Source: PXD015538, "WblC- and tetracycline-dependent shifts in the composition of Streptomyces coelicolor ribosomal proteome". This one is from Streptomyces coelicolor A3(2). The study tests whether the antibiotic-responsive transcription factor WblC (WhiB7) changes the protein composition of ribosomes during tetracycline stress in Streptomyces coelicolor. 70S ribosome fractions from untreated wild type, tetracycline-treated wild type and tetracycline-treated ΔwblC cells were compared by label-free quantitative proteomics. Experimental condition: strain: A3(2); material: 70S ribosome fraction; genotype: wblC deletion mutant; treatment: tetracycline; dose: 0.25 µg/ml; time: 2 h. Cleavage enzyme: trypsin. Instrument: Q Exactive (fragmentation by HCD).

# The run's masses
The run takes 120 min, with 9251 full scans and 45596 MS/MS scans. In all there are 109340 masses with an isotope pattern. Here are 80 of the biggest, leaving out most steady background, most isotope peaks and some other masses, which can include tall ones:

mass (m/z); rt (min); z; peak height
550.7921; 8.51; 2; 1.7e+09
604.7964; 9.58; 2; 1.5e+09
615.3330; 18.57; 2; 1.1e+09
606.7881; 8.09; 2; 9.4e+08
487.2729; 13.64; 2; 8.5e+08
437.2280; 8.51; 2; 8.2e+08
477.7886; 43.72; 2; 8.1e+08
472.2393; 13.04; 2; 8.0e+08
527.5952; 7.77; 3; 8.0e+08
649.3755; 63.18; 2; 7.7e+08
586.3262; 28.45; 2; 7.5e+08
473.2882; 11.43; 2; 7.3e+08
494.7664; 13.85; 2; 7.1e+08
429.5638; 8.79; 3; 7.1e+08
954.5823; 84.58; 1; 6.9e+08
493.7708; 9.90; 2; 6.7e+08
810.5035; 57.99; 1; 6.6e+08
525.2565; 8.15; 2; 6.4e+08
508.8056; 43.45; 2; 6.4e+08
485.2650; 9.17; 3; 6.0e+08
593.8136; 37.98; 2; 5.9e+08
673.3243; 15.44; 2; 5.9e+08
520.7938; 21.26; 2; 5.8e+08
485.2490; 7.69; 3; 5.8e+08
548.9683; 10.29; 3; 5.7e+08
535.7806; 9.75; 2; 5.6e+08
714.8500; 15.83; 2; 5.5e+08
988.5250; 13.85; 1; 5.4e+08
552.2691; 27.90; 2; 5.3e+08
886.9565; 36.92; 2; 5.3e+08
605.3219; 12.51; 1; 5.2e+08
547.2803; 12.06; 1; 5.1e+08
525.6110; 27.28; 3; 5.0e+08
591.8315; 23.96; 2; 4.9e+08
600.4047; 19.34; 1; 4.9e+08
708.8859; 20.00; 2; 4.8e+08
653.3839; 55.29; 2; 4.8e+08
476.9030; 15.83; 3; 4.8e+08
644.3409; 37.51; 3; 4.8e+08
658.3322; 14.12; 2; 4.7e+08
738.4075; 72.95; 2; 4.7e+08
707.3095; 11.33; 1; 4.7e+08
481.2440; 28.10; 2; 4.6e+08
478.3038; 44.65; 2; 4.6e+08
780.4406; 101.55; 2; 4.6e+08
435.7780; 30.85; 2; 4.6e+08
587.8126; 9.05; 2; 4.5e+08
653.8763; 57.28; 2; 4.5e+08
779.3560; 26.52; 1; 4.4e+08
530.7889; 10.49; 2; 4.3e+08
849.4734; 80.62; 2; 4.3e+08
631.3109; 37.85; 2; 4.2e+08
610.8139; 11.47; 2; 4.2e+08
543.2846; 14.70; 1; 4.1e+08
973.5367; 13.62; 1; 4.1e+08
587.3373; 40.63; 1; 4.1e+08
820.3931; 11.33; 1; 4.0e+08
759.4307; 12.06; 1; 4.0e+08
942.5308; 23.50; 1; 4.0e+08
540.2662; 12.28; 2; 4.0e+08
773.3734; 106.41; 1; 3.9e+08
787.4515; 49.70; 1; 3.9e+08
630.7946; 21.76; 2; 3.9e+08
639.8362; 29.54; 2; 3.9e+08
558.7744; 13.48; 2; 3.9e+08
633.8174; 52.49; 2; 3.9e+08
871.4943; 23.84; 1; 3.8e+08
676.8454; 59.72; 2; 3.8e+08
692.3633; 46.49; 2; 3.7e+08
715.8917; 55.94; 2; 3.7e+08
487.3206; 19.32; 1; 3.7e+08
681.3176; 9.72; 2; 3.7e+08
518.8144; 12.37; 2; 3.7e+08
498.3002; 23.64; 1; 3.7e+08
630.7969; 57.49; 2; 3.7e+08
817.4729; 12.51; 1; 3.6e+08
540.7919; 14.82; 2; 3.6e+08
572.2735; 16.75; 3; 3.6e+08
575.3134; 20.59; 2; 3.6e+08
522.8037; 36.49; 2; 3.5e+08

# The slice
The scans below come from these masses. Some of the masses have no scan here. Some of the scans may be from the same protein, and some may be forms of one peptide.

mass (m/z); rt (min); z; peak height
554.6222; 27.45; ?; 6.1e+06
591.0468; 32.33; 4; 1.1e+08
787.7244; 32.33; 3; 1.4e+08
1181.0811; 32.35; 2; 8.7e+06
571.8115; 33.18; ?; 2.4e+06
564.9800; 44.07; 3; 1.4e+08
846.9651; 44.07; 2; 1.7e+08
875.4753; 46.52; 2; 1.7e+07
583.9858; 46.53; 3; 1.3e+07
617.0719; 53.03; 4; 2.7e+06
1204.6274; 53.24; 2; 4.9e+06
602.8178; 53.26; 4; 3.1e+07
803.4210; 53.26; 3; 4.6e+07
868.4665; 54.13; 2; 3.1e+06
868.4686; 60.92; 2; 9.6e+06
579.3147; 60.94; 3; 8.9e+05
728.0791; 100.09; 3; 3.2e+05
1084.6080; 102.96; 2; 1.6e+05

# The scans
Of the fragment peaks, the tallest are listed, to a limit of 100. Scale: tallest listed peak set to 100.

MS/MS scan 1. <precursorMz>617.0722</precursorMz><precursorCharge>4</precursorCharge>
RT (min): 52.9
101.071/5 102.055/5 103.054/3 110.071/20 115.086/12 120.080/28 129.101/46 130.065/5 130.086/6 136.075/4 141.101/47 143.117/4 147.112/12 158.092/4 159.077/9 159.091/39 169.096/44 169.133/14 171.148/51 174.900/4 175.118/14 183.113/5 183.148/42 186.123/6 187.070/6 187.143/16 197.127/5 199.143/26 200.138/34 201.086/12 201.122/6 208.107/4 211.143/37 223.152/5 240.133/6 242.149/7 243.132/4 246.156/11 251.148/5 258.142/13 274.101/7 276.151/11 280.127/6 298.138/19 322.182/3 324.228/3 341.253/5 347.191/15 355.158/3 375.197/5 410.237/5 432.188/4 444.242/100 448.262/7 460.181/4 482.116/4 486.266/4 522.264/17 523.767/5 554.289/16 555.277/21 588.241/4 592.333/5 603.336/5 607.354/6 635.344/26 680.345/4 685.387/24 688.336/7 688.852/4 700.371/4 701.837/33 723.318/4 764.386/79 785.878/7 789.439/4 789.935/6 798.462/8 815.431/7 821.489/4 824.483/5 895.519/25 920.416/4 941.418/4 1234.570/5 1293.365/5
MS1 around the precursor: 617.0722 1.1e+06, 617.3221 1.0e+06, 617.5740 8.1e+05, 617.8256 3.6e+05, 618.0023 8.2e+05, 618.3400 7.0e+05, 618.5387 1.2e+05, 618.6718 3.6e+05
Interpreted peaks: 101.071: imm. Q | 102.055: imm. E | 120.080: imm. F | 129.101: y1-H2O+ | 130.065: y2-NH3++ | 130.086: y1-NH3+ | 147.112: y1+ | 159.077: b2+ | 159.091: imm. W | 240.133: int(APA) | 258.142: y2-H2O+ | 274.101: b3+ | 276.151: y2+ | 280.127: int(EPA-H2O) | 298.138: int(EPA) | 324.228: int(PLL) | 347.191: y3+ | 355.158: int(GEPA) | 410.237: int(LQPA) | 444.242: y4+ | 448.262: y8++ | 460.181: b4+ | 554.289: y5-H2O+ | 555.277: y5-NH3+ | 588.241: b5+ | 607.354: y12-H2O++ | 685.387: y6+ | 700.371: y14-H2O++ | 701.837: b12++ | 785.878: b14++ | 798.462: y7+ | 895.519: y8+ | 920.416: b7+ | 1234.570: b10+
Best match: TGDWQK[+57.0215]FKGEPAPAPLLQPAEK
Conf.: 60%
Lower-ranked matches: TGDWQKFK[+57.0215]GEPAPAPLLQPAEK (10%)
The doubt is over which residue is modified.

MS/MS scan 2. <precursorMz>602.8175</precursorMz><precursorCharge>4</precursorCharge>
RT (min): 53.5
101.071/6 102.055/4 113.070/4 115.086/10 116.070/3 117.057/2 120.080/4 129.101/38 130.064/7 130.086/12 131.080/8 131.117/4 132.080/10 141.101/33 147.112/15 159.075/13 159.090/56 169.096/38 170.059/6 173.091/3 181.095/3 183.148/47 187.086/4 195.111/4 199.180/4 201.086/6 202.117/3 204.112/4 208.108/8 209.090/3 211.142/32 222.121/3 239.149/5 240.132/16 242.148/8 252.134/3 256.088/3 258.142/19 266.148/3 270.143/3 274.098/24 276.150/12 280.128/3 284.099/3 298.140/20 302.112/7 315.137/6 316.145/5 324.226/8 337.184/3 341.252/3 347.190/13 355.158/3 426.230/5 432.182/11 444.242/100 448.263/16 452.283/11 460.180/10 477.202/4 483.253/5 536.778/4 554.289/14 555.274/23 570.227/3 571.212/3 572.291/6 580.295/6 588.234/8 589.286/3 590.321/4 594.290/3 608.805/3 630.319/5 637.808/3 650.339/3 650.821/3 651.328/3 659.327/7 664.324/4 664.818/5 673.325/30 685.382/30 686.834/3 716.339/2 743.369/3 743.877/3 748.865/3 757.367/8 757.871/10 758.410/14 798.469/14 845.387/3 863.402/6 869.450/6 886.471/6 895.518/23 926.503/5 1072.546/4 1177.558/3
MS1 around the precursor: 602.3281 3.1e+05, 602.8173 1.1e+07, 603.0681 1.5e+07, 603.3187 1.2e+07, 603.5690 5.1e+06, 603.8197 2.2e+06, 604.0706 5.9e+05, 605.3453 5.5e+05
Interpreted peaks: 101.071: imm. Q | 102.055: imm. E | 120.080: imm. F | 129.101: y1-H2O+ | 130.086: y1-NH3+ | 131.080: a2+ | 141.101: int(PA-CO) | 147.112: y1+ | 159.075: b2+ | 159.090: imm. W | 169.096: int(PA) | 173.091: int(AE-CO) | 183.148: int(PL-CO) | 201.086: int(AE) | 211.142: int(PL) | 240.132: int(APA) | 242.148: int(LQ) | 256.088: b3-H2O+ | 258.142: y2-H2O+ | 266.148: int(PAP) | 274.098: b3+ | 276.150: y2+ | 280.128: int(EPA-H2O) | 298.140: int(EPA) | 302.112: int(DW) | 324.226: int(PLL) | 337.184: int(PAPA) | 347.190: y3+ | 355.158: int(GEPA) | 426.230: y4-H2O+ | 432.182: a4+ | 444.242: y4+ | 448.263: y8++ | 452.283: int(PLLQ) | 460.180: b4+ | 554.289: y5-H2O+ | 555.274: y5-NH3+ | 570.227: b5-H2O+ | 571.212: b5-NH3+ | 588.234: b5+ | 589.286: b10++ | 637.808: b11++ | 664.324: b12-H2O++ | 664.818: b12-NH3++ | 673.325: b12++ | 685.382: y6+ | 757.367: b14++ | 757.871: b14++ isotope | 798.469: y7+ | 845.387: b7-H2O+ | 863.402: b7+ | 895.518: y8+ | 1177.558: b10+
Best match: TGDWQKFKGEPAPAPLLQPAEK
Conf.: 99%

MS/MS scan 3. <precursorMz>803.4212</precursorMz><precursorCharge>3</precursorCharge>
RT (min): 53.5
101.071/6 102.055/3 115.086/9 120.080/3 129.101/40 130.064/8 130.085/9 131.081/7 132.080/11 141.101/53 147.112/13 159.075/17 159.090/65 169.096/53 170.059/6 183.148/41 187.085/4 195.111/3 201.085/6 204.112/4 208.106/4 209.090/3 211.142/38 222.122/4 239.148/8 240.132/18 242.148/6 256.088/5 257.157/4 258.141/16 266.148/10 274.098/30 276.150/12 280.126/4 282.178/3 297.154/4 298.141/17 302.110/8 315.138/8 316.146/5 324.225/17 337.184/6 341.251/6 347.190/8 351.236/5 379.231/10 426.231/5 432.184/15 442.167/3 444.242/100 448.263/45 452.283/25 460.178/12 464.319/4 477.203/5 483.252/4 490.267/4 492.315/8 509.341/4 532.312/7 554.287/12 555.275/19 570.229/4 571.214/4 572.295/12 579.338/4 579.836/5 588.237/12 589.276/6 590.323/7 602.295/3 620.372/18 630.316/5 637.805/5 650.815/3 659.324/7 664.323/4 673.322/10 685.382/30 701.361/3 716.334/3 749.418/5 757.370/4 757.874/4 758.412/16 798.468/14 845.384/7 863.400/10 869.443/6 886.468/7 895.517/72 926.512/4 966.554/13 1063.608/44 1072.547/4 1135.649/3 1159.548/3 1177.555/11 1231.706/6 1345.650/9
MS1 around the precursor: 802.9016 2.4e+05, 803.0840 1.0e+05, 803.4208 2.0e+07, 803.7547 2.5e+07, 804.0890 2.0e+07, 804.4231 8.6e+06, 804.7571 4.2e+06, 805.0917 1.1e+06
Same neutral mass as scan 2, in a different charge state and at about the same time. The peaks in common include that scan's y1+, y2+, y3+, y4+, y6+, y7+, y8+ and y8++.
Interpreted peaks: 101.071: imm. Q | 102.055: imm. E | 120.080: imm. F | 129.101: y1-H2O+ | 130.085: y1-NH3+ | 131.081: a2+ | 141.101: int(PA-CO) | 147.112: y1+ | 159.075: b2+ | 159.090: imm. W | 169.096: int(PA) | 183.148: int(PL-CO) | 201.085: int(AE) | 211.142: int(PL) | 240.132: int(APA) | 242.148: int(LQ) | 256.088: b3-H2O+ | 257.157: int(QK) | 258.141: y2-H2O+ | 266.148: int(PAP) | 274.098: b3+ | 276.150: y2+ | 282.178: int(APL) | 297.154: int(QPA) | 302.110: int(DW) | 324.225: int(PLL) | 337.184: int(PAPA) | 347.190: y3+ | 379.231: int(PAPL) | 426.231: y4-H2O+ | 432.184: a4+ | 442.167: b4-H2O+ | 444.242: y4+ | 448.263: y8++ | 452.283: int(PLLQ) | 460.178: b4+ | 492.315: int(PAPLL) | 532.312: y10++ | 554.287: y5-H2O+ | 555.275: y5-NH3+ | 570.229: b5-H2O+ | 571.214: b5-NH3+ | 572.295: y5+ | 588.237: b5+ | 589.276: b10++ | 620.372: int(PAPLLQ) | 637.805: b11++ | 664.323: b12-H2O++ | 673.322: b12++ | 685.382: y6+ | 716.334: b6+ | 757.370: b14++ | 757.874: b14++ isotope | 798.468: y7+ | 845.384: b7-H2O+ | 863.400: b7+ | 895.517: y8+ | 966.554: y9+ | 1063.608: y10+ | 1159.548: b10-H2O+ | 1177.555: b10+ | 1231.706: y12+ | 1345.650: b12+
Best match: TGDWQKFKGEPAPAPLLQPAEK
Conf.: 99%

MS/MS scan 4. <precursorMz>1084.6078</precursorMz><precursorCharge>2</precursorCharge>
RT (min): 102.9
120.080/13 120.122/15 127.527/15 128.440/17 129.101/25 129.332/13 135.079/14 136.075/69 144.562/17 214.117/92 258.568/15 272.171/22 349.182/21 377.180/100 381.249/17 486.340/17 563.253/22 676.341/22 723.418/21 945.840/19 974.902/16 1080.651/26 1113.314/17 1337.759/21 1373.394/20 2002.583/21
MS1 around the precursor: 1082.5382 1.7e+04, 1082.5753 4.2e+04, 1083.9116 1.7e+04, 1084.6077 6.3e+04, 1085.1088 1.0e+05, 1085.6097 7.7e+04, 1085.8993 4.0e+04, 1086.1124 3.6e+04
Interpreted peaks: 129.101: y1-H2O+ | 136.075: imm. Y | 214.117: b2+ | 349.182: a3+ | 377.180: b3+ | 563.253: b4+ | 676.341: b5+ | 1080.651: y10+
Best match: [+43.0058]-VAYWLGVGAQPTEPVLAILK
Conf.: 40%

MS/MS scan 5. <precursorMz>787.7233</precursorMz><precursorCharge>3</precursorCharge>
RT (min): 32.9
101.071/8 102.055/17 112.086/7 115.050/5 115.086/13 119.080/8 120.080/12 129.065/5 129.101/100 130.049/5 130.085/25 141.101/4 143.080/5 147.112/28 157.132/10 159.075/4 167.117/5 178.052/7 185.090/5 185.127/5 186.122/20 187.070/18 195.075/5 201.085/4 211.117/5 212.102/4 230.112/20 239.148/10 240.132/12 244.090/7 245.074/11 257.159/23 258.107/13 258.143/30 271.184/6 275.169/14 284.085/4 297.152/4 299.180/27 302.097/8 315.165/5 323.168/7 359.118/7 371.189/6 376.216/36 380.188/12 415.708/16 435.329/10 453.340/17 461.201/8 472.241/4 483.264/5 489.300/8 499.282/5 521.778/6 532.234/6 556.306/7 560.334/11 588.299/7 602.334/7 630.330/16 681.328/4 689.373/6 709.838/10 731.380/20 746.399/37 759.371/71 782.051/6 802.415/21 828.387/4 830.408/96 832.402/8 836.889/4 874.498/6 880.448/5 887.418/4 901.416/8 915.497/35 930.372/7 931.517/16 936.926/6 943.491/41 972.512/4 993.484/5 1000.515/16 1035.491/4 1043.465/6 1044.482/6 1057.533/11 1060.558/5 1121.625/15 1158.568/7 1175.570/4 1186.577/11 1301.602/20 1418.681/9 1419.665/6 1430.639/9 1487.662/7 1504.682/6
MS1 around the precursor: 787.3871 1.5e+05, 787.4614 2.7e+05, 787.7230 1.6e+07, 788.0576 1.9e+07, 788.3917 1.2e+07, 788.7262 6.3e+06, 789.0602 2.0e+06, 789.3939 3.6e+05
Interpreted peaks: 101.071: imm. Q | 102.055: imm. E | 112.086: imm. R-NH3 | 115.050: int(GG) | 115.086: a2+ | 120.080: imm. F | 129.101: y1-H2O+ | 130.085: y1-NH3+ | 143.080: b2+ | 147.112: y1+ | 157.132: int(AI-CO) | 159.075: int(GE-CO) | 185.090: int(PS) | 185.127: int(AI) | 186.122: int(GK) | 187.070: int(GE) | 201.085: int(EA) | 212.102: int(TQ-H2O) | 230.112: int(TQ) | 244.090: int(GGE) | 245.074: int(ED) | 257.159: y2-H2O+ | 258.107: int(GEA) | 258.143: y2-NH3+ | 271.184: a3+ | 275.169: y2+ | 284.085: int(GED-H2O) | 297.152: int(EGK-H2O) | 299.180: b3+ | 302.097: int(GED) | 315.165: int(EGK) | 359.118: int(GGED) | 371.189: b7-H2O++ | 376.216: y3+ | 380.188: b7++ | 415.708: b8++ | 461.201: int(PSFE) | 483.264: b5+ | 489.300: y4+ | 521.778: y10-H2O++ | 532.234: int(PSFEA) | 560.334: y5+ | 588.299: y11++ | 602.334: a6+ | 630.330: b6+ | 681.328: y13++ | 689.373: y6+ | 709.838: y14++ | 731.380: a7+ | 746.399: y7+ | 759.371: b7+ | 782.051: precursor-NH3+++ | 802.415: a8+ | 828.387: b17-NH3++ | 830.408: b8+ | 836.889: b17++ | 874.498: y8+ | 901.416: b18++ | 915.497: a9+ | 931.517: y9+ | 936.926: b19++ | 943.491: b9+ | 972.512: a10+ | 993.484: b20++ | 1000.515: b10+ | 1035.491: b21-NH3++ | 1057.533: b11+ | 1060.558: y10+ | 1158.568: y11-NH3+ | 1175.570: y11+ | 1186.577: b12+ | 1301.602: b13+ | 1418.681: y14+ | 1430.639: b14+ | 1487.662: b15+
Best match: AARPSFEAIGGEDEGKGEAITQK
Conf.: 99%

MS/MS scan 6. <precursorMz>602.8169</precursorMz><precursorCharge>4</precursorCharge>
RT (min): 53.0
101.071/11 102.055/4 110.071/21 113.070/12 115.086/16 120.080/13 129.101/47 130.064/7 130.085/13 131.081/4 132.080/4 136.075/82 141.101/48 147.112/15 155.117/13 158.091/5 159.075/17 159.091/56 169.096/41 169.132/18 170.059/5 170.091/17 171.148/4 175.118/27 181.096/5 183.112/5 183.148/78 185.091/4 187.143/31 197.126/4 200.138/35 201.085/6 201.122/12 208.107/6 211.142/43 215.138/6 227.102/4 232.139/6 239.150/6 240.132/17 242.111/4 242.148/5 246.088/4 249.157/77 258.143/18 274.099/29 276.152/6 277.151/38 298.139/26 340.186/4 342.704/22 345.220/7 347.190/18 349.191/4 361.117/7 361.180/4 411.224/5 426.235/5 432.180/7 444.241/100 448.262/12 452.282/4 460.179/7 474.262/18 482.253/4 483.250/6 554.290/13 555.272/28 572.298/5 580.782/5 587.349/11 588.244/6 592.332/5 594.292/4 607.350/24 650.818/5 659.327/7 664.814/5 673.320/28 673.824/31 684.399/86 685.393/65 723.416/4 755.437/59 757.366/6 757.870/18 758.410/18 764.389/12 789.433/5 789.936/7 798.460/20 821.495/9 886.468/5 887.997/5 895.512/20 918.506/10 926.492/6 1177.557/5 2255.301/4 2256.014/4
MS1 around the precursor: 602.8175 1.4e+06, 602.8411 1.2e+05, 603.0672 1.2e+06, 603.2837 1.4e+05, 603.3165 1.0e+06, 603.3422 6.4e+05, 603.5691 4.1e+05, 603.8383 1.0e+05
The same precursor as scan 2. The peaks in common include scan 2's y1+, y2+, y3+, y4+, y6+, y7+, y8+ and y8++.
Interpreted peaks: 101.071: imm. Q | 102.055: imm. E | 120.080: imm. F | 129.101: y1-H2O+ | 130.064: y2-NH3++ | 130.085: y1-NH3+ | 131.081: a2+ | 147.112: y1+ | 159.075: b2+ | 159.091: imm. W | 240.132: int(APA) | 258.143: y2-H2O+ | 274.099: b3+ | 276.152: y2+ | 298.139: int(EPA) | 347.190: y3+ | 426.235: y4-H2O+ | 432.180: a4+ | 444.241: y4+ | 448.262: y8++ | 452.282: int(PLLQ) | 460.179: b4+ | 554.290: y5-H2O+ | 555.272: y5-NH3+ | 572.298: y5+ | 588.244: b5+ | 607.350: y12-H2O++ | 664.814: b12-NH3++ | 673.320: b12++ | 673.824: b12++ isotope | 685.393: y6+ | 757.366: b14++ | 798.460: y7+ | 895.512: y8+ | 1177.557: b10+
Best match: TGDWQKFKGEPAPAPLLQPAEK
Conf.: 99%

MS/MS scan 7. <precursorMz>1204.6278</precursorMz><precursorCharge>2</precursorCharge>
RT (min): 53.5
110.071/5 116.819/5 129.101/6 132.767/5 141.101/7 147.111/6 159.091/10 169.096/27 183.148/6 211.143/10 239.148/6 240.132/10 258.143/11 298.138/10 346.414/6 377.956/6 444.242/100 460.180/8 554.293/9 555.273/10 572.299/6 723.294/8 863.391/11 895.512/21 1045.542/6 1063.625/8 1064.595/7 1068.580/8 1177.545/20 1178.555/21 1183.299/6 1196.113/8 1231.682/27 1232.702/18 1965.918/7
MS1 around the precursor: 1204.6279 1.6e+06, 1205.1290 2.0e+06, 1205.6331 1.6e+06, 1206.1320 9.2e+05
The same neutral mass as scan 2, at another charge and at about the same time. Shared peaks include that scan's b4+, b7+, b10+, y1+, y4+ and y8+.
Interpreted peaks: 129.101: y1-H2O+ | 141.101: int(PA-CO) | 147.111: y1+ | 159.091: imm. W | 169.096: int(PA) | 183.148: int(PL-CO) | 211.143: int(PL) | 240.132: int(APA) | 258.143: y2-H2O+ | 298.138: int(EPA) | 444.242: y4+ | 460.180: b4+ | 554.293: y5-H2O+ | 555.273: y5-NH3+ | 572.299: y5+ | 863.391: b7+ | 895.512: y8+ | 1063.625: y10+ | 1177.545: b10+ | 1178.555: b10+ isotope | 1196.113: precursor-NH3++ | 1231.682: y12+
Best match: TGDWQKFKGEPAPAPLLQPAEK
Conf.: 90%

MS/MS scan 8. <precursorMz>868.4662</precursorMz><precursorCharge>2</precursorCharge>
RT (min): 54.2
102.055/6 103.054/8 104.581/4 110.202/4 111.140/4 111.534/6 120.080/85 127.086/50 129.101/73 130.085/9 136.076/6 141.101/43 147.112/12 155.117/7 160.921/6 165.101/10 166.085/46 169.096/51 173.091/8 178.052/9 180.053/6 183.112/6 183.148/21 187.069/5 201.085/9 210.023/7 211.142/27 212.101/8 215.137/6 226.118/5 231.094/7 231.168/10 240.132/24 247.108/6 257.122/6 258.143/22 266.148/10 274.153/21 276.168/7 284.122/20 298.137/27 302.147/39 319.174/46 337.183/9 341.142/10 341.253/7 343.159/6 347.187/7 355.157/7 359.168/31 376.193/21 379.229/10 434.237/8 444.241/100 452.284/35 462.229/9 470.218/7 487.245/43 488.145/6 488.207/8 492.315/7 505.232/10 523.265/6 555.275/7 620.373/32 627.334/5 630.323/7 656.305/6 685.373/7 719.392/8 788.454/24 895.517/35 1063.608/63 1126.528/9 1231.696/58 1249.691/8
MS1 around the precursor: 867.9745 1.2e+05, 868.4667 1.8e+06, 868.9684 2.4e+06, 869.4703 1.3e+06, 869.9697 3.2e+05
Against scan 6, this peptide measures about 672.32 Da lighter. The peaks in common include that scan's y1+, y3+, y4+ and y8+. Moved by the same mass: scan 6's b10+ to 505.232 (b4+ here).
Interpreted peaks: 102.055: imm. E | 120.080: imm. F | 129.101: y1-H2O+ | 130.085: y1-NH3+ | 147.112: y1+ | 240.132: int(APA) | 258.143: y2-H2O+ | 266.148: int(PAP) | 284.122: int(GEP) | 298.137: int(EPA) | 302.147: b2-NH3+ | 319.174: b2+ | 337.183: int(PAPA) | 347.187: y3+ | 355.157: int(GEPA) | 359.168: b3-NH3+ | 376.193: b3+ | 379.229: int(PAPL) | 434.237: int(PAPAP) | 444.241: y4+ | 452.284: int(PLLQ) | 488.207: b4-NH3+ | 492.315: int(PAPLL) | 505.232: b4+ | 555.275: y5-NH3+ | 620.373: int(PAPLLQ) | 656.305: b6-NH3+ | 685.373: y6+ | 895.517: y8+ | 1063.608: y10+ | 1231.696: y12+
Best match: FK[+43.0058]GEPAPAPLLQPAEK
Conf.: 65%
Lower-ranked matches: [+43.0058]-FKGEPAPAPLLQPAEK (20%)
The doubt is over which residue is modified.

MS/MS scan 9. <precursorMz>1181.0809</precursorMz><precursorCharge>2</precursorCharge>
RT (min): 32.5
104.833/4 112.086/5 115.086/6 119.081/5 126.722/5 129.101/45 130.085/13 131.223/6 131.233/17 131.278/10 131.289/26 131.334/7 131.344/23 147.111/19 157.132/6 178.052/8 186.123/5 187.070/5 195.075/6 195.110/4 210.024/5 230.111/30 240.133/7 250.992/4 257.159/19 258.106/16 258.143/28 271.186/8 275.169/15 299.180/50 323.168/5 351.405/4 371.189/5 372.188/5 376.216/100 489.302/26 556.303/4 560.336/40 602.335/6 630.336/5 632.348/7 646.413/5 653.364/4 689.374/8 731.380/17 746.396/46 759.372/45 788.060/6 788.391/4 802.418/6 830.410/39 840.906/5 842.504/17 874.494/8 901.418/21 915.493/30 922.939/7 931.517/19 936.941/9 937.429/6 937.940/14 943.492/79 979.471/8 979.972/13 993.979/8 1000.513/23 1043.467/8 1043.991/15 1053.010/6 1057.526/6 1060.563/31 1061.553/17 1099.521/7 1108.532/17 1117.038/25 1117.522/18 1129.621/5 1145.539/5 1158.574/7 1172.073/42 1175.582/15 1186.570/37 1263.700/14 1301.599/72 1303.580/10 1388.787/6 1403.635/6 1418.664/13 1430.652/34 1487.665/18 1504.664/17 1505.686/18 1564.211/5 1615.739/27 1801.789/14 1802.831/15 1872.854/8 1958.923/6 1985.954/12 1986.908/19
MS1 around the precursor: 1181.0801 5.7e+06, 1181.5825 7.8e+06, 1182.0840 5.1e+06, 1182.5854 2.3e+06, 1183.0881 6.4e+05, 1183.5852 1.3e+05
The same neutral mass as scan 5, in a different charge state and at about the same time. Shared peaks include scan 5's y5+, y6+, y7+, y8+, y9+, y10+, y11+ and y14+.
Interpreted peaks: 112.086: imm. R-NH3 | 115.086: a2+ | 129.101: y1-H2O+ | 130.085: y1-NH3+ | 147.111: y1+ | 186.123: int(GK) | 187.070: int(GE) | 230.111: int(TQ) | 257.159: y2-H2O+ | 258.106: int(GEA) | 258.143: y2-NH3+ | 271.186: a3+ | 275.169: y2+ | 299.180: b3+ | 371.189: int(EAIG) | 372.188: int(EGKG) | 376.216: y3+ | 489.302: y4+ | 560.336: y5+ | 602.335: a6+ | 630.336: b6+ | 689.374: y6+ | 731.380: a7+ | 746.396: y7+ | 759.372: b7+ | 802.418: a8+ | 830.410: b8+ | 874.494: y8+ | 901.418: b18++ | 915.493: a9+ | 931.517: y9+ | 936.941: b19++ | 943.492: b9+ | 1000.513: b10+ | 1043.991: b21++ | 1057.526: b11+ | 1060.563: y10+ | 1099.521: b22-NH3++ | 1158.574: a12+ | 1172.073: precursor-H2O++ | 1175.582: y11+ | 1186.570: b12+ | 1301.599: b13+ | 1418.664: y14+ | 1430.652: b14+ | 1487.665: b15+ | 1615.739: b16+ | 1872.854: b19+ | 1985.954: b20+
Best match: AARPSFEAIGGEDEGKGEAITQK
Conf.: 99%

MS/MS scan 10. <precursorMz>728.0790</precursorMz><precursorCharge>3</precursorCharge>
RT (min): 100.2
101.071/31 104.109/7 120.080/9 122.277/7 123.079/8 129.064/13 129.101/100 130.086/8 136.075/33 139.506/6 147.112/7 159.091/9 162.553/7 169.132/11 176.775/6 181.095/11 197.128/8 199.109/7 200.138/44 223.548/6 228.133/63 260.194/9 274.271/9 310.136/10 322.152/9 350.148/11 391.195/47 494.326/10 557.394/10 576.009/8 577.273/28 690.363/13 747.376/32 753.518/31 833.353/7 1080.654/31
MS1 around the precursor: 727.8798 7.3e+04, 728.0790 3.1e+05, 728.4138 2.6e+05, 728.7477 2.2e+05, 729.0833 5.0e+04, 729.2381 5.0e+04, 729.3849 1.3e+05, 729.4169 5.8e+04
Interpreted peaks: 101.071: imm. Q | 129.064: int(GA) | 129.101: a1+ | 130.086: y1-NH3+ | 136.075: imm. Y | 147.112: y1+ | 159.091: imm. W | 169.132: int(PV-CO) | 197.128: int(PV) | 200.138: a2+ | 228.133: b2+ | 260.194: y2+ | 322.152: int(YW-CO) | 350.148: int(YW) | 391.195: b3+ | 557.394: y5+ | 577.273: b4+ | 690.363: b5+ | 747.376: b6+ | 753.518: y7+ | 1080.654: y10+
Best match: [+57.0215]-VAYWLGVGAQPTEPVLAILK
Conf.: 75%

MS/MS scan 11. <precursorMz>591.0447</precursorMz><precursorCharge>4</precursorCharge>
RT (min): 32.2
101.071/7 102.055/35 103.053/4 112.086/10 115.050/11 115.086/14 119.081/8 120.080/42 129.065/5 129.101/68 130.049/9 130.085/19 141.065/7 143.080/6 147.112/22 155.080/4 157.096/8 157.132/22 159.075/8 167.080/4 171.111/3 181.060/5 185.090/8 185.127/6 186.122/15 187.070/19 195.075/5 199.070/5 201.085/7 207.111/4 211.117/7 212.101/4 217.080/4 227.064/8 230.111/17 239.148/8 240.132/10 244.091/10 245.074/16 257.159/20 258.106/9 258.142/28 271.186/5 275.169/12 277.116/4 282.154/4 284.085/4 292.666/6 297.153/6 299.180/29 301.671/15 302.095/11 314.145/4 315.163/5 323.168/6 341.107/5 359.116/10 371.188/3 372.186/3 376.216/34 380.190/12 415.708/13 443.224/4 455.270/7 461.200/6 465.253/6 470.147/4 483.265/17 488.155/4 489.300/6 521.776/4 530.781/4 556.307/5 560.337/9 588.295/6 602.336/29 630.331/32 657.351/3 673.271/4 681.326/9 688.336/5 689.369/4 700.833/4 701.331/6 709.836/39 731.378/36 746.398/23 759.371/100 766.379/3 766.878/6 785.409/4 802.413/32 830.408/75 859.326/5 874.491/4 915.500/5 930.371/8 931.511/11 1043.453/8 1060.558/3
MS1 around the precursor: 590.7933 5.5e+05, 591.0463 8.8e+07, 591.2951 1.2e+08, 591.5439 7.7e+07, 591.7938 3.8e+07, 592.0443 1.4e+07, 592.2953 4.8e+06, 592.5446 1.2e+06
The same neutral mass as scan 5, in a different charge state. Shared peaks include scan 5's y5+, y7+, y8+, y9+, y10+, y11++, y13++ and y14++.
Interpreted peaks: 101.071: imm. Q | 102.055: imm. E | 112.086: imm. R-NH3 | 115.050: int(GG) | 115.086: a2+ | 120.080: imm. F | 129.101: y1-H2O+ | 130.085: y1-NH3+ | 143.080: b2+ | 147.112: y1+ | 157.096: int(PS-CO) | 157.132: int(AI-CO) | 159.075: int(GE-CO) | 167.080: int(PS-H2O) | 171.111: int(IG) | 185.090: int(PS) | 185.127: int(AI) | 186.122: int(GK) | 187.070: int(GE) | 201.085: int(EA) | 212.101: int(TQ-H2O) | 217.080: int(ED-CO) | 227.064: int(ED-H2O) | 230.111: int(TQ) | 244.091: int(GGE) | 245.074: int(ED) | 257.159: y2-H2O+ | 258.106: int(GEA) | 258.142: y2-NH3+ | 271.186: a3+ | 275.169: y2+ | 277.116: int(FE) | 282.154: b3-NH3+ | 284.085: int(GED-H2O) | 297.153: int(EGK-H2O) | 299.180: b3+ | 302.095: int(GED) | 315.163: int(EGK) | 359.116: int(GGED) | 371.188: b7-H2O++ | 372.186: int(EGKG) | 376.216: y3+ | 380.190: b7++ | 415.708: b8++ | 455.270: a5+ | 461.200: int(PSFE) | 465.253: b5-H2O+ | 483.265: b5+ | 489.300: y4+ | 521.776: y10-H2O++ | 530.781: y10++ | 560.337: y5+ | 588.295: y11++ | 602.336: a6+ | 630.331: b6+ | 681.326: y13++ | 688.336: y20+++ | 700.833: y14-H2O++ | 701.331: y14-H2O++ isotope | 709.836: y14++ | 731.378: a7+ | 746.398: y7+ | 759.371: b7+ | 766.379: y15++ | 766.878: y15++ isotope | 802.413: a8+ | 830.408: b8+ | 874.491: y8+ | 931.511: y9+ | 1060.558: y10+
Best match: AARPSFEAIGGEDEGKGEAITQK
Conf.: 99%

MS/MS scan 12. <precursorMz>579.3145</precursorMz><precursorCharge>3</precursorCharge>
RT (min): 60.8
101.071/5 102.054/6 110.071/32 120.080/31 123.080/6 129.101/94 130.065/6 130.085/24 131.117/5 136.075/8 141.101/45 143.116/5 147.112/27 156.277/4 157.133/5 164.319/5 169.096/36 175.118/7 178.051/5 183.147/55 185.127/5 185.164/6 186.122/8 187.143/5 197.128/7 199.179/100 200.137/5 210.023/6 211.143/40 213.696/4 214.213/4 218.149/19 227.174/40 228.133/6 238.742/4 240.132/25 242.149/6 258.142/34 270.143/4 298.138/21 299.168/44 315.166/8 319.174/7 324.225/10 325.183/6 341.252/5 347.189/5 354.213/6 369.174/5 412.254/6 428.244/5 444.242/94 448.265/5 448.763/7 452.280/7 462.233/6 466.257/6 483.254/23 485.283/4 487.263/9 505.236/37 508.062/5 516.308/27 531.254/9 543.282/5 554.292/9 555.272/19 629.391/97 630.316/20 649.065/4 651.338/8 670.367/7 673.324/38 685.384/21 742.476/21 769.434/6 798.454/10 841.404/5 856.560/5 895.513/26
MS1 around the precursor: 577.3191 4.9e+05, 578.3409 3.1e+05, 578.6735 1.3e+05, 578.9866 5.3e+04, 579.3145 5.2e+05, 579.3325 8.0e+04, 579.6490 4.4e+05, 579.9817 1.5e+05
Against scan 6, this peptide measures about 672.32 Da lighter. Recurring here: that scan's y1+, y3+, y4+, y6+, y8+ and y8++. Shifted by that mass: scan 6's b10+ to 505.236 (b4+ here).
Interpreted peaks: 101.071: imm. Q | 102.054: imm. E | 120.080: imm. F | 129.101: y1-H2O+ | 130.065: y2-NH3++ | 130.085: y1-NH3+ | 147.112: y1+ | 240.132: int(APA) | 258.142: y2-H2O+ | 298.138: int(EPA) | 315.166: int(KGE) | 319.174: b2+ | 324.225: int(PLL) | 347.189: y3+ | 444.242: y4+ | 448.265: y8++ | 452.280: int(PLLQ) | 505.236: b4+ | 554.292: y5-H2O+ | 555.272: y5-NH3+ | 673.324: b6+ | 685.384: y6+ | 895.513: y8+
Best match: [+43.0058]-FKGEPAPAPLLQPAEK
Conf.: 85%

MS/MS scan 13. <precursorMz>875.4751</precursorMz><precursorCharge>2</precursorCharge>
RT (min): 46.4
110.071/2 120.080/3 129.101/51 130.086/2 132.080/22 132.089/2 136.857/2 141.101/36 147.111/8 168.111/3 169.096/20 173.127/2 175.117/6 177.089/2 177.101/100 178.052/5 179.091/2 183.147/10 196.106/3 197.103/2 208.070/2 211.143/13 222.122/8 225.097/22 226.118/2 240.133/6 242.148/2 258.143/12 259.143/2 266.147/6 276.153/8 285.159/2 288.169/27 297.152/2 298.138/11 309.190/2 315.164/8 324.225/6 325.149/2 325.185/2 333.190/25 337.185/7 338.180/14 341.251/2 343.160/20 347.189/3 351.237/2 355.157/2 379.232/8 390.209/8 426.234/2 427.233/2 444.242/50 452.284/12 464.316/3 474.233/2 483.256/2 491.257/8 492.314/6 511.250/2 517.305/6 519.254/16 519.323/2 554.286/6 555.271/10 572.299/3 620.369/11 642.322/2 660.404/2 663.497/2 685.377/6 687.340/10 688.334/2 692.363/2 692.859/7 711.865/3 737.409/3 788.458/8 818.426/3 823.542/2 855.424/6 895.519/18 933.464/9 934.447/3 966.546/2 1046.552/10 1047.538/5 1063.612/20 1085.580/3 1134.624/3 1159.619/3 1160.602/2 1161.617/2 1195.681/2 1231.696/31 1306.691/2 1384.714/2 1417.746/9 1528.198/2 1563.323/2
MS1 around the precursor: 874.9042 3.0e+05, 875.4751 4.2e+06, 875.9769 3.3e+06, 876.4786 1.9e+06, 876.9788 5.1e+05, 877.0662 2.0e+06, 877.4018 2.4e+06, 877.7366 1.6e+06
Compared with scan 12, this peptide measures about 14.01 Da heavier. The peaks in common include scan 12's y1+, y3+, y4+, y6+ and y8+. Moved by the same mass: that scan's b2+ to 333.190, b4+ to 519.254, b6+ to 687.340.
Interpreted peaks: 120.080: imm. F | 129.101: y1-H2O+ | 130.086: y1-NH3+ | 141.101: int(PA-CO) | 147.111: y1+ | 169.096: int(PA) | 177.101: a1+ | 183.147: int(PL-CO) | 211.143: int(PL) | 226.118: int(QP) | 240.133: int(APA) | 242.148: int(LQ) | 258.143: y2-H2O+ | 266.147: int(PAP) | 276.153: y2+ | 297.152: int(QPA) | 298.138: int(EPA) | 315.164: int(KGE) | 324.225: int(PLL) | 333.190: b2+ | 337.185: int(PAPA) | 347.189: y3+ | 355.157: int(GEPA) | 379.232: int(PAPL) | 390.209: b3+ | 426.234: y4-H2O+ | 444.242: y4+ | 452.284: int(PLLQ) | 491.257: a4+ | 492.314: int(PAPLL) | 519.254: b4+ | 554.286: y5-H2O+ | 555.271: y5-NH3+ | 572.299: y5+ | 620.369: int(PAPLLQ) | 685.377: y6+ | 687.340: b6+ | 855.424: b8+ | 895.519: y8+ | 966.546: y9+ | 1047.538: b10-H2O+ | 1063.612: y10+ | 1134.624: y11+ | 1161.617: b11-NH3+ | 1231.696: y12+ | 1306.691: b12+ | 1417.746: y14+
Best match: [+57.0215]-FKGEPAPAPLLQPAEK
Conf.: 55%
Lower-ranked matches: FK[+57.0215]GEPAPAPLLQPAEK (20%)
The doubt is over which residue is modified.

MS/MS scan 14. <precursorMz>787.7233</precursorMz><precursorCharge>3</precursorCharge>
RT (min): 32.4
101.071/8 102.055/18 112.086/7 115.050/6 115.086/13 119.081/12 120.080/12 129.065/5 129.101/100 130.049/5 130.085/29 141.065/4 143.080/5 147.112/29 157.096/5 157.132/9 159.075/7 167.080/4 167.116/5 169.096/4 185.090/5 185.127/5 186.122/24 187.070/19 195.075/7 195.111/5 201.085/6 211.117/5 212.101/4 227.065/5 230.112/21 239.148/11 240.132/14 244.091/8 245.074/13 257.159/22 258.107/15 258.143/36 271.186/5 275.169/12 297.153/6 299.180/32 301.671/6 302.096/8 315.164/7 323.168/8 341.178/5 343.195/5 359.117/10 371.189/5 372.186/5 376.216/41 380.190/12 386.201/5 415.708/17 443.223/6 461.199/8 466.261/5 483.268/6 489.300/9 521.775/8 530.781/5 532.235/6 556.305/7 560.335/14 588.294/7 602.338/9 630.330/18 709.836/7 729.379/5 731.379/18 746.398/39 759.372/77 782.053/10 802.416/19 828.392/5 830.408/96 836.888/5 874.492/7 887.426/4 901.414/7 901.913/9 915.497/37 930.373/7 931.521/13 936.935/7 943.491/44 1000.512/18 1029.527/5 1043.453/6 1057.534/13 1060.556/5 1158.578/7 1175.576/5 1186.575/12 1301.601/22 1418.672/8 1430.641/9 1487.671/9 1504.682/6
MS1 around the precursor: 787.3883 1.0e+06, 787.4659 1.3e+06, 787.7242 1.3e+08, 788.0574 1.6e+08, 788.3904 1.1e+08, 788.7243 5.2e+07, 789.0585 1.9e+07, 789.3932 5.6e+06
Same precursor as scan 5. The peaks in common include that scan's y7+, y8+, y9+, y10+, y11+, y11++, y14+ and y14++.
Interpreted peaks: 101.071: imm. Q | 102.055: imm. E | 112.086: imm. R-NH3 | 115.050: int(GG) | 115.086: a2+ | 120.080: imm. F | 129.101: y1-H2O+ | 130.085: y1-NH3+ | 143.080: b2+ | 147.112: y1+ | 157.096: int(PS-CO) | 157.132: int(AI-CO) | 159.075: int(GE-CO) | 167.080: int(PS-H2O) | 185.090: int(PS) | 185.127: int(AI) | 186.122: int(GK) | 187.070: int(GE) | 201.085: int(EA) | 212.101: int(TQ-H2O) | 227.065: int(ED-H2O) | 230.112: int(TQ) | 244.091: int(GGE) | 245.074: int(ED) | 257.159: y2-H2O+ | 258.107: int(GEA) | 258.143: y2-NH3+ | 271.186: a3+ | 275.169: y2+ | 297.153: int(EGK-H2O) | 299.180: b3+ | 302.096: int(GED) | 315.164: int(EGK) | 343.195: int(ITQ) | 359.117: int(GGED) | 371.189: b7-H2O++ | 372.186: int(EGKG) | 376.216: y3+ | 380.190: b7++ | 386.201: int(KGEA) | 415.708: b8++ | 461.199: int(PSFE) | 466.261: y9++ | 483.268: b5+ | 489.300: y4+ | 521.775: y10-H2O++ | 530.781: y10++ | 532.235: int(PSFEA) | 560.335: y5+ | 588.294: y11++ | 602.338: a6+ | 630.330: b6+ | 709.836: y14++ | 729.379: y7-NH3+ | 731.379: a7+ | 746.398: y7+ | 759.372: b7+ | 782.053: precursor-NH3+++ | 802.416: a8+ | 830.408: b8+ | 836.888: b17++ | 874.492: y8+ | 901.414: b18++ | 901.913: b18++ isotope | 915.497: a9+ | 931.521: y9+ | 936.935: b19++ | 943.491: b9+ | 1000.512: b10+ | 1057.534: b11+ | 1060.556: y10+ | 1158.578: a12+ | 1175.576: y11+ | 1186.575: b12+ | 1301.601: b13+ | 1418.672: y14+ | 1430.641: b14+ | 1487.671: b15+
Best match: AARPSFEAIGGEDEGKGEAITQK
Conf.: 99%

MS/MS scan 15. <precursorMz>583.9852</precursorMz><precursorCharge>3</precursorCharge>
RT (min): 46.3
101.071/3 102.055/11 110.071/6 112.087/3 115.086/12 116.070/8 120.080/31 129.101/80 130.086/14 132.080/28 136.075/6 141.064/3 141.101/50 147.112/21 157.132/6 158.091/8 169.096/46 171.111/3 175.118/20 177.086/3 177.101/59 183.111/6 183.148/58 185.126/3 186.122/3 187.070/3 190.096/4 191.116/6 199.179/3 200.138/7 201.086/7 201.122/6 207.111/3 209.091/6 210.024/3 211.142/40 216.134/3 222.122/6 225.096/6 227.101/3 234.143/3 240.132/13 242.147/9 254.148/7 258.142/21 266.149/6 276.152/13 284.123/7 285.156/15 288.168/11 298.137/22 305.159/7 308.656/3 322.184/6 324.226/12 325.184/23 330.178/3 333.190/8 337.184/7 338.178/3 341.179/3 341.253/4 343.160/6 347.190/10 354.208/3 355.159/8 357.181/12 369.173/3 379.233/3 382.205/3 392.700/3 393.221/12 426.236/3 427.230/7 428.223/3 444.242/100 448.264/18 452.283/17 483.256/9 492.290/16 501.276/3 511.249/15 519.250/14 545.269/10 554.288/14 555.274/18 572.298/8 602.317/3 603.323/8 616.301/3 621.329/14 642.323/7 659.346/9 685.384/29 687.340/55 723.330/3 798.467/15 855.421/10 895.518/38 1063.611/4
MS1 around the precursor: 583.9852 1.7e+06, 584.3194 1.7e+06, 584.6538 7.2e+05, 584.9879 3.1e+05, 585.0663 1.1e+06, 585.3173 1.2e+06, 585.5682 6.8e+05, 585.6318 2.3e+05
Relative to scan 12, the neutral mass is about 14.01 Da heavier. Recurring here: scan 12's y1+, y3+, y4+, y6+, y8+ and y8++. Moved by the same mass: scan 12's b2+ to 333.190, b4+ to 519.250, b6+ to 687.340.
Interpreted peaks: 101.071: imm. Q | 102.055: imm. E | 120.080: imm. F | 129.101: y1-H2O+ | 130.086: y1-NH3+ | 147.112: y1+ | 158.091: b2-H2O++ | 177.101: a1+ | 240.132: int(APA) | 258.142: y2-H2O+ | 266.149: int(PAP) | 276.152: y2+ | 284.123: int(GEP) | 298.137: int(EPA) | 308.656: b5++ | 324.226: int(PLL) | 333.190: b2+ | 337.184: int(PAPA) | 347.190: y3+ | 355.159: int(GEPA) | 379.233: int(PAPL) | 392.700: b7++ | 426.236: y4-H2O+ | 428.223: b8++ | 444.242: y4+ | 448.264: y8++ | 452.283: int(PLLQ) | 519.250: b4+ | 554.288: y5-H2O+ | 555.274: y5-NH3+ | 572.298: y5+ | 616.301: b5+ | 659.346: a6+ | 685.384: y6+ | 687.340: b6+ | 798.467: y7+ | 855.421: b8+ | 895.518: y8+ | 1063.611: y10+
Best match: [+57.0215]-FKGEPAPAPLLQPAEK
Conf.: 55%
Lower-ranked matches: FK[+57.0215]GEPAPAPLLQPAEK (15%)
The doubt is over which residue is modified.

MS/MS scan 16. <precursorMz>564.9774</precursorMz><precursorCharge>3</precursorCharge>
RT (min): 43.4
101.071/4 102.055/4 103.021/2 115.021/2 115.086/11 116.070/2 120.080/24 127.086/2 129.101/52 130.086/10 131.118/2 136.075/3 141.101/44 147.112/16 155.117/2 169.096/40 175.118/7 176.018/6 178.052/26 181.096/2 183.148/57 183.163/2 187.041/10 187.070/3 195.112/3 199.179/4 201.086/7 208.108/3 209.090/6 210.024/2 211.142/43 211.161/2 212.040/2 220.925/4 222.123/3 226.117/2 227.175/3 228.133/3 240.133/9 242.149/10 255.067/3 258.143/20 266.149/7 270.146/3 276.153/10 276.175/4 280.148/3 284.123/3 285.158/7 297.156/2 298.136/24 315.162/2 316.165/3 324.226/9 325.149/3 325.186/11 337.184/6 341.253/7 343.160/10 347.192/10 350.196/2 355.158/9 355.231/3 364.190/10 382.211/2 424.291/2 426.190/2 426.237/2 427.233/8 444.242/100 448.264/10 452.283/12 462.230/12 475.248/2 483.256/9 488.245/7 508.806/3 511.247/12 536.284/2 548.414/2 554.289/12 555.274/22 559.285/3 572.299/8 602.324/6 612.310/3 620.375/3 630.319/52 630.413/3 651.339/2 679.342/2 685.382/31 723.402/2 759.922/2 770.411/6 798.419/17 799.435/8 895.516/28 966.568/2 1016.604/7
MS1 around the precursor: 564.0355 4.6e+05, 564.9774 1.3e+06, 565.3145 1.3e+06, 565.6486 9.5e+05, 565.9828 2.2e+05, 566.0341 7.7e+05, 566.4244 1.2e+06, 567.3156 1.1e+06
Against scan 12, the neutral mass is about 43.01 Da lighter. Recurring here: that scan's y1+, y3+, y4+, y6+, y8+ and y8++. Shifted by that mass: scan 12's b4+ to 462.230, b6+ to 630.319.
Interpreted peaks: 101.071: imm. Q | 102.055: imm. E | 120.080: imm. F | 129.101: y1-H2O+ | 130.086: y1-NH3+ | 141.101: int(PA-CO) | 147.112: y1+ | 169.096: int(PA) | 183.148: int(PL-CO) | 187.070: int(GE) | 199.179: int(LL-CO) | 201.086: int(AE) | 211.142: int(PL) | 226.117: int(QP) | 227.175: int(LL) | 240.133: int(APA) | 242.149: int(LQ) | 258.143: y2-H2O+ | 266.149: int(PAP) | 276.153: y2+ | 280.148: b5++ | 284.123: int(GEP) | 297.156: int(QPA) | 298.136: int(EPA) | 315.162: int(KGE) | 316.165: b3-NH3+ | 324.226: int(PLL) | 337.184: int(PAPA) | 347.192: y3+ | 355.158: int(GEPA) | 355.231: int(LLQ) | 364.190: b7++ | 426.237: y4-H2O+ | 444.242: y4+ | 448.264: y8++ | 452.283: int(PLLQ) | 462.230: b4+ | 554.289: y5-H2O+ | 555.274: y5-NH3+ | 559.285: b5+ | 572.299: y5+ | 602.324: a6+ | 612.310: b6-H2O+ | 620.375: int(PAPLLQ) | 630.319: b6+ | 685.382: y6+ | 770.411: a8+ | 798.419: b8+ | 895.516: y8+ | 966.568: y9+
Best match: FKGEPAPAPLLQPAEK
Conf.: 99%

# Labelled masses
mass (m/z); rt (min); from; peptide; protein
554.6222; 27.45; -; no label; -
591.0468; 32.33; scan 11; AARPSFEAIGGEDEGKGEAITQK; rpsP
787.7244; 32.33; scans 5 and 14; AARPSFEAIGGEDEGKGEAITQK; rpsP
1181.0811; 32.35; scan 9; AARPSFEAIGGEDEGKGEAITQK; rpsP
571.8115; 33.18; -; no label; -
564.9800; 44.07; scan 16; FKGEPAPAPLLQPAEK; rpsP
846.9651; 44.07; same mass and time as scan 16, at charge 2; FKGEPAPAPLLQPAEK; rpsP
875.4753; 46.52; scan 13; [+57.0215]-FKGEPAPAPLLQPAEK (uncertain); rpsP, if the peptide is right
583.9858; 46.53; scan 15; [+57.0215]-FKGEPAPAPLLQPAEK (uncertain); rpsP, if the peptide is right
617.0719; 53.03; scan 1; TGDWQK[+57.0215]FKGEPAPAPLLQPAEK (uncertain); rpsP, if the peptide is right
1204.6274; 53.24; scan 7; TGDWQKFKGEPAPAPLLQPAEK; rpsP
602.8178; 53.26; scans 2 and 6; TGDWQKFKGEPAPAPLLQPAEK; rpsP
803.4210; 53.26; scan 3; TGDWQKFKGEPAPAPLLQPAEK; rpsP
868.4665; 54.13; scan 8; FK[+43.0058]GEPAPAPLLQPAEK (site uncertain); rpsP
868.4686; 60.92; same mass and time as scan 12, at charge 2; [+43.0058]-FKGEPAPAPLLQPAEK; rpsP
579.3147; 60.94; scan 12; [+43.0058]-FKGEPAPAPLLQPAEK; rpsP
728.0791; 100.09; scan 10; [+57.0215]-VAYWLGVGAQPTEPVLAILK (uncertain); rpsP, if the peptide is right
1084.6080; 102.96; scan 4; [+43.0058]-VAYWLGVGAQPTEPVLAILK (only a guess); rpsP, if the peptide is right

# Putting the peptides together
- Scans 2, 3, 5, 6, 7, 8, 9, 11, 12, 14 and 16: 3 peptides of Small ribosomal subunit protein bS16 (rpsP, O69879). These scans cover residues 77-121 of its 139 residues. Scans 1, 4, 10, 13 and 15 may belong here too.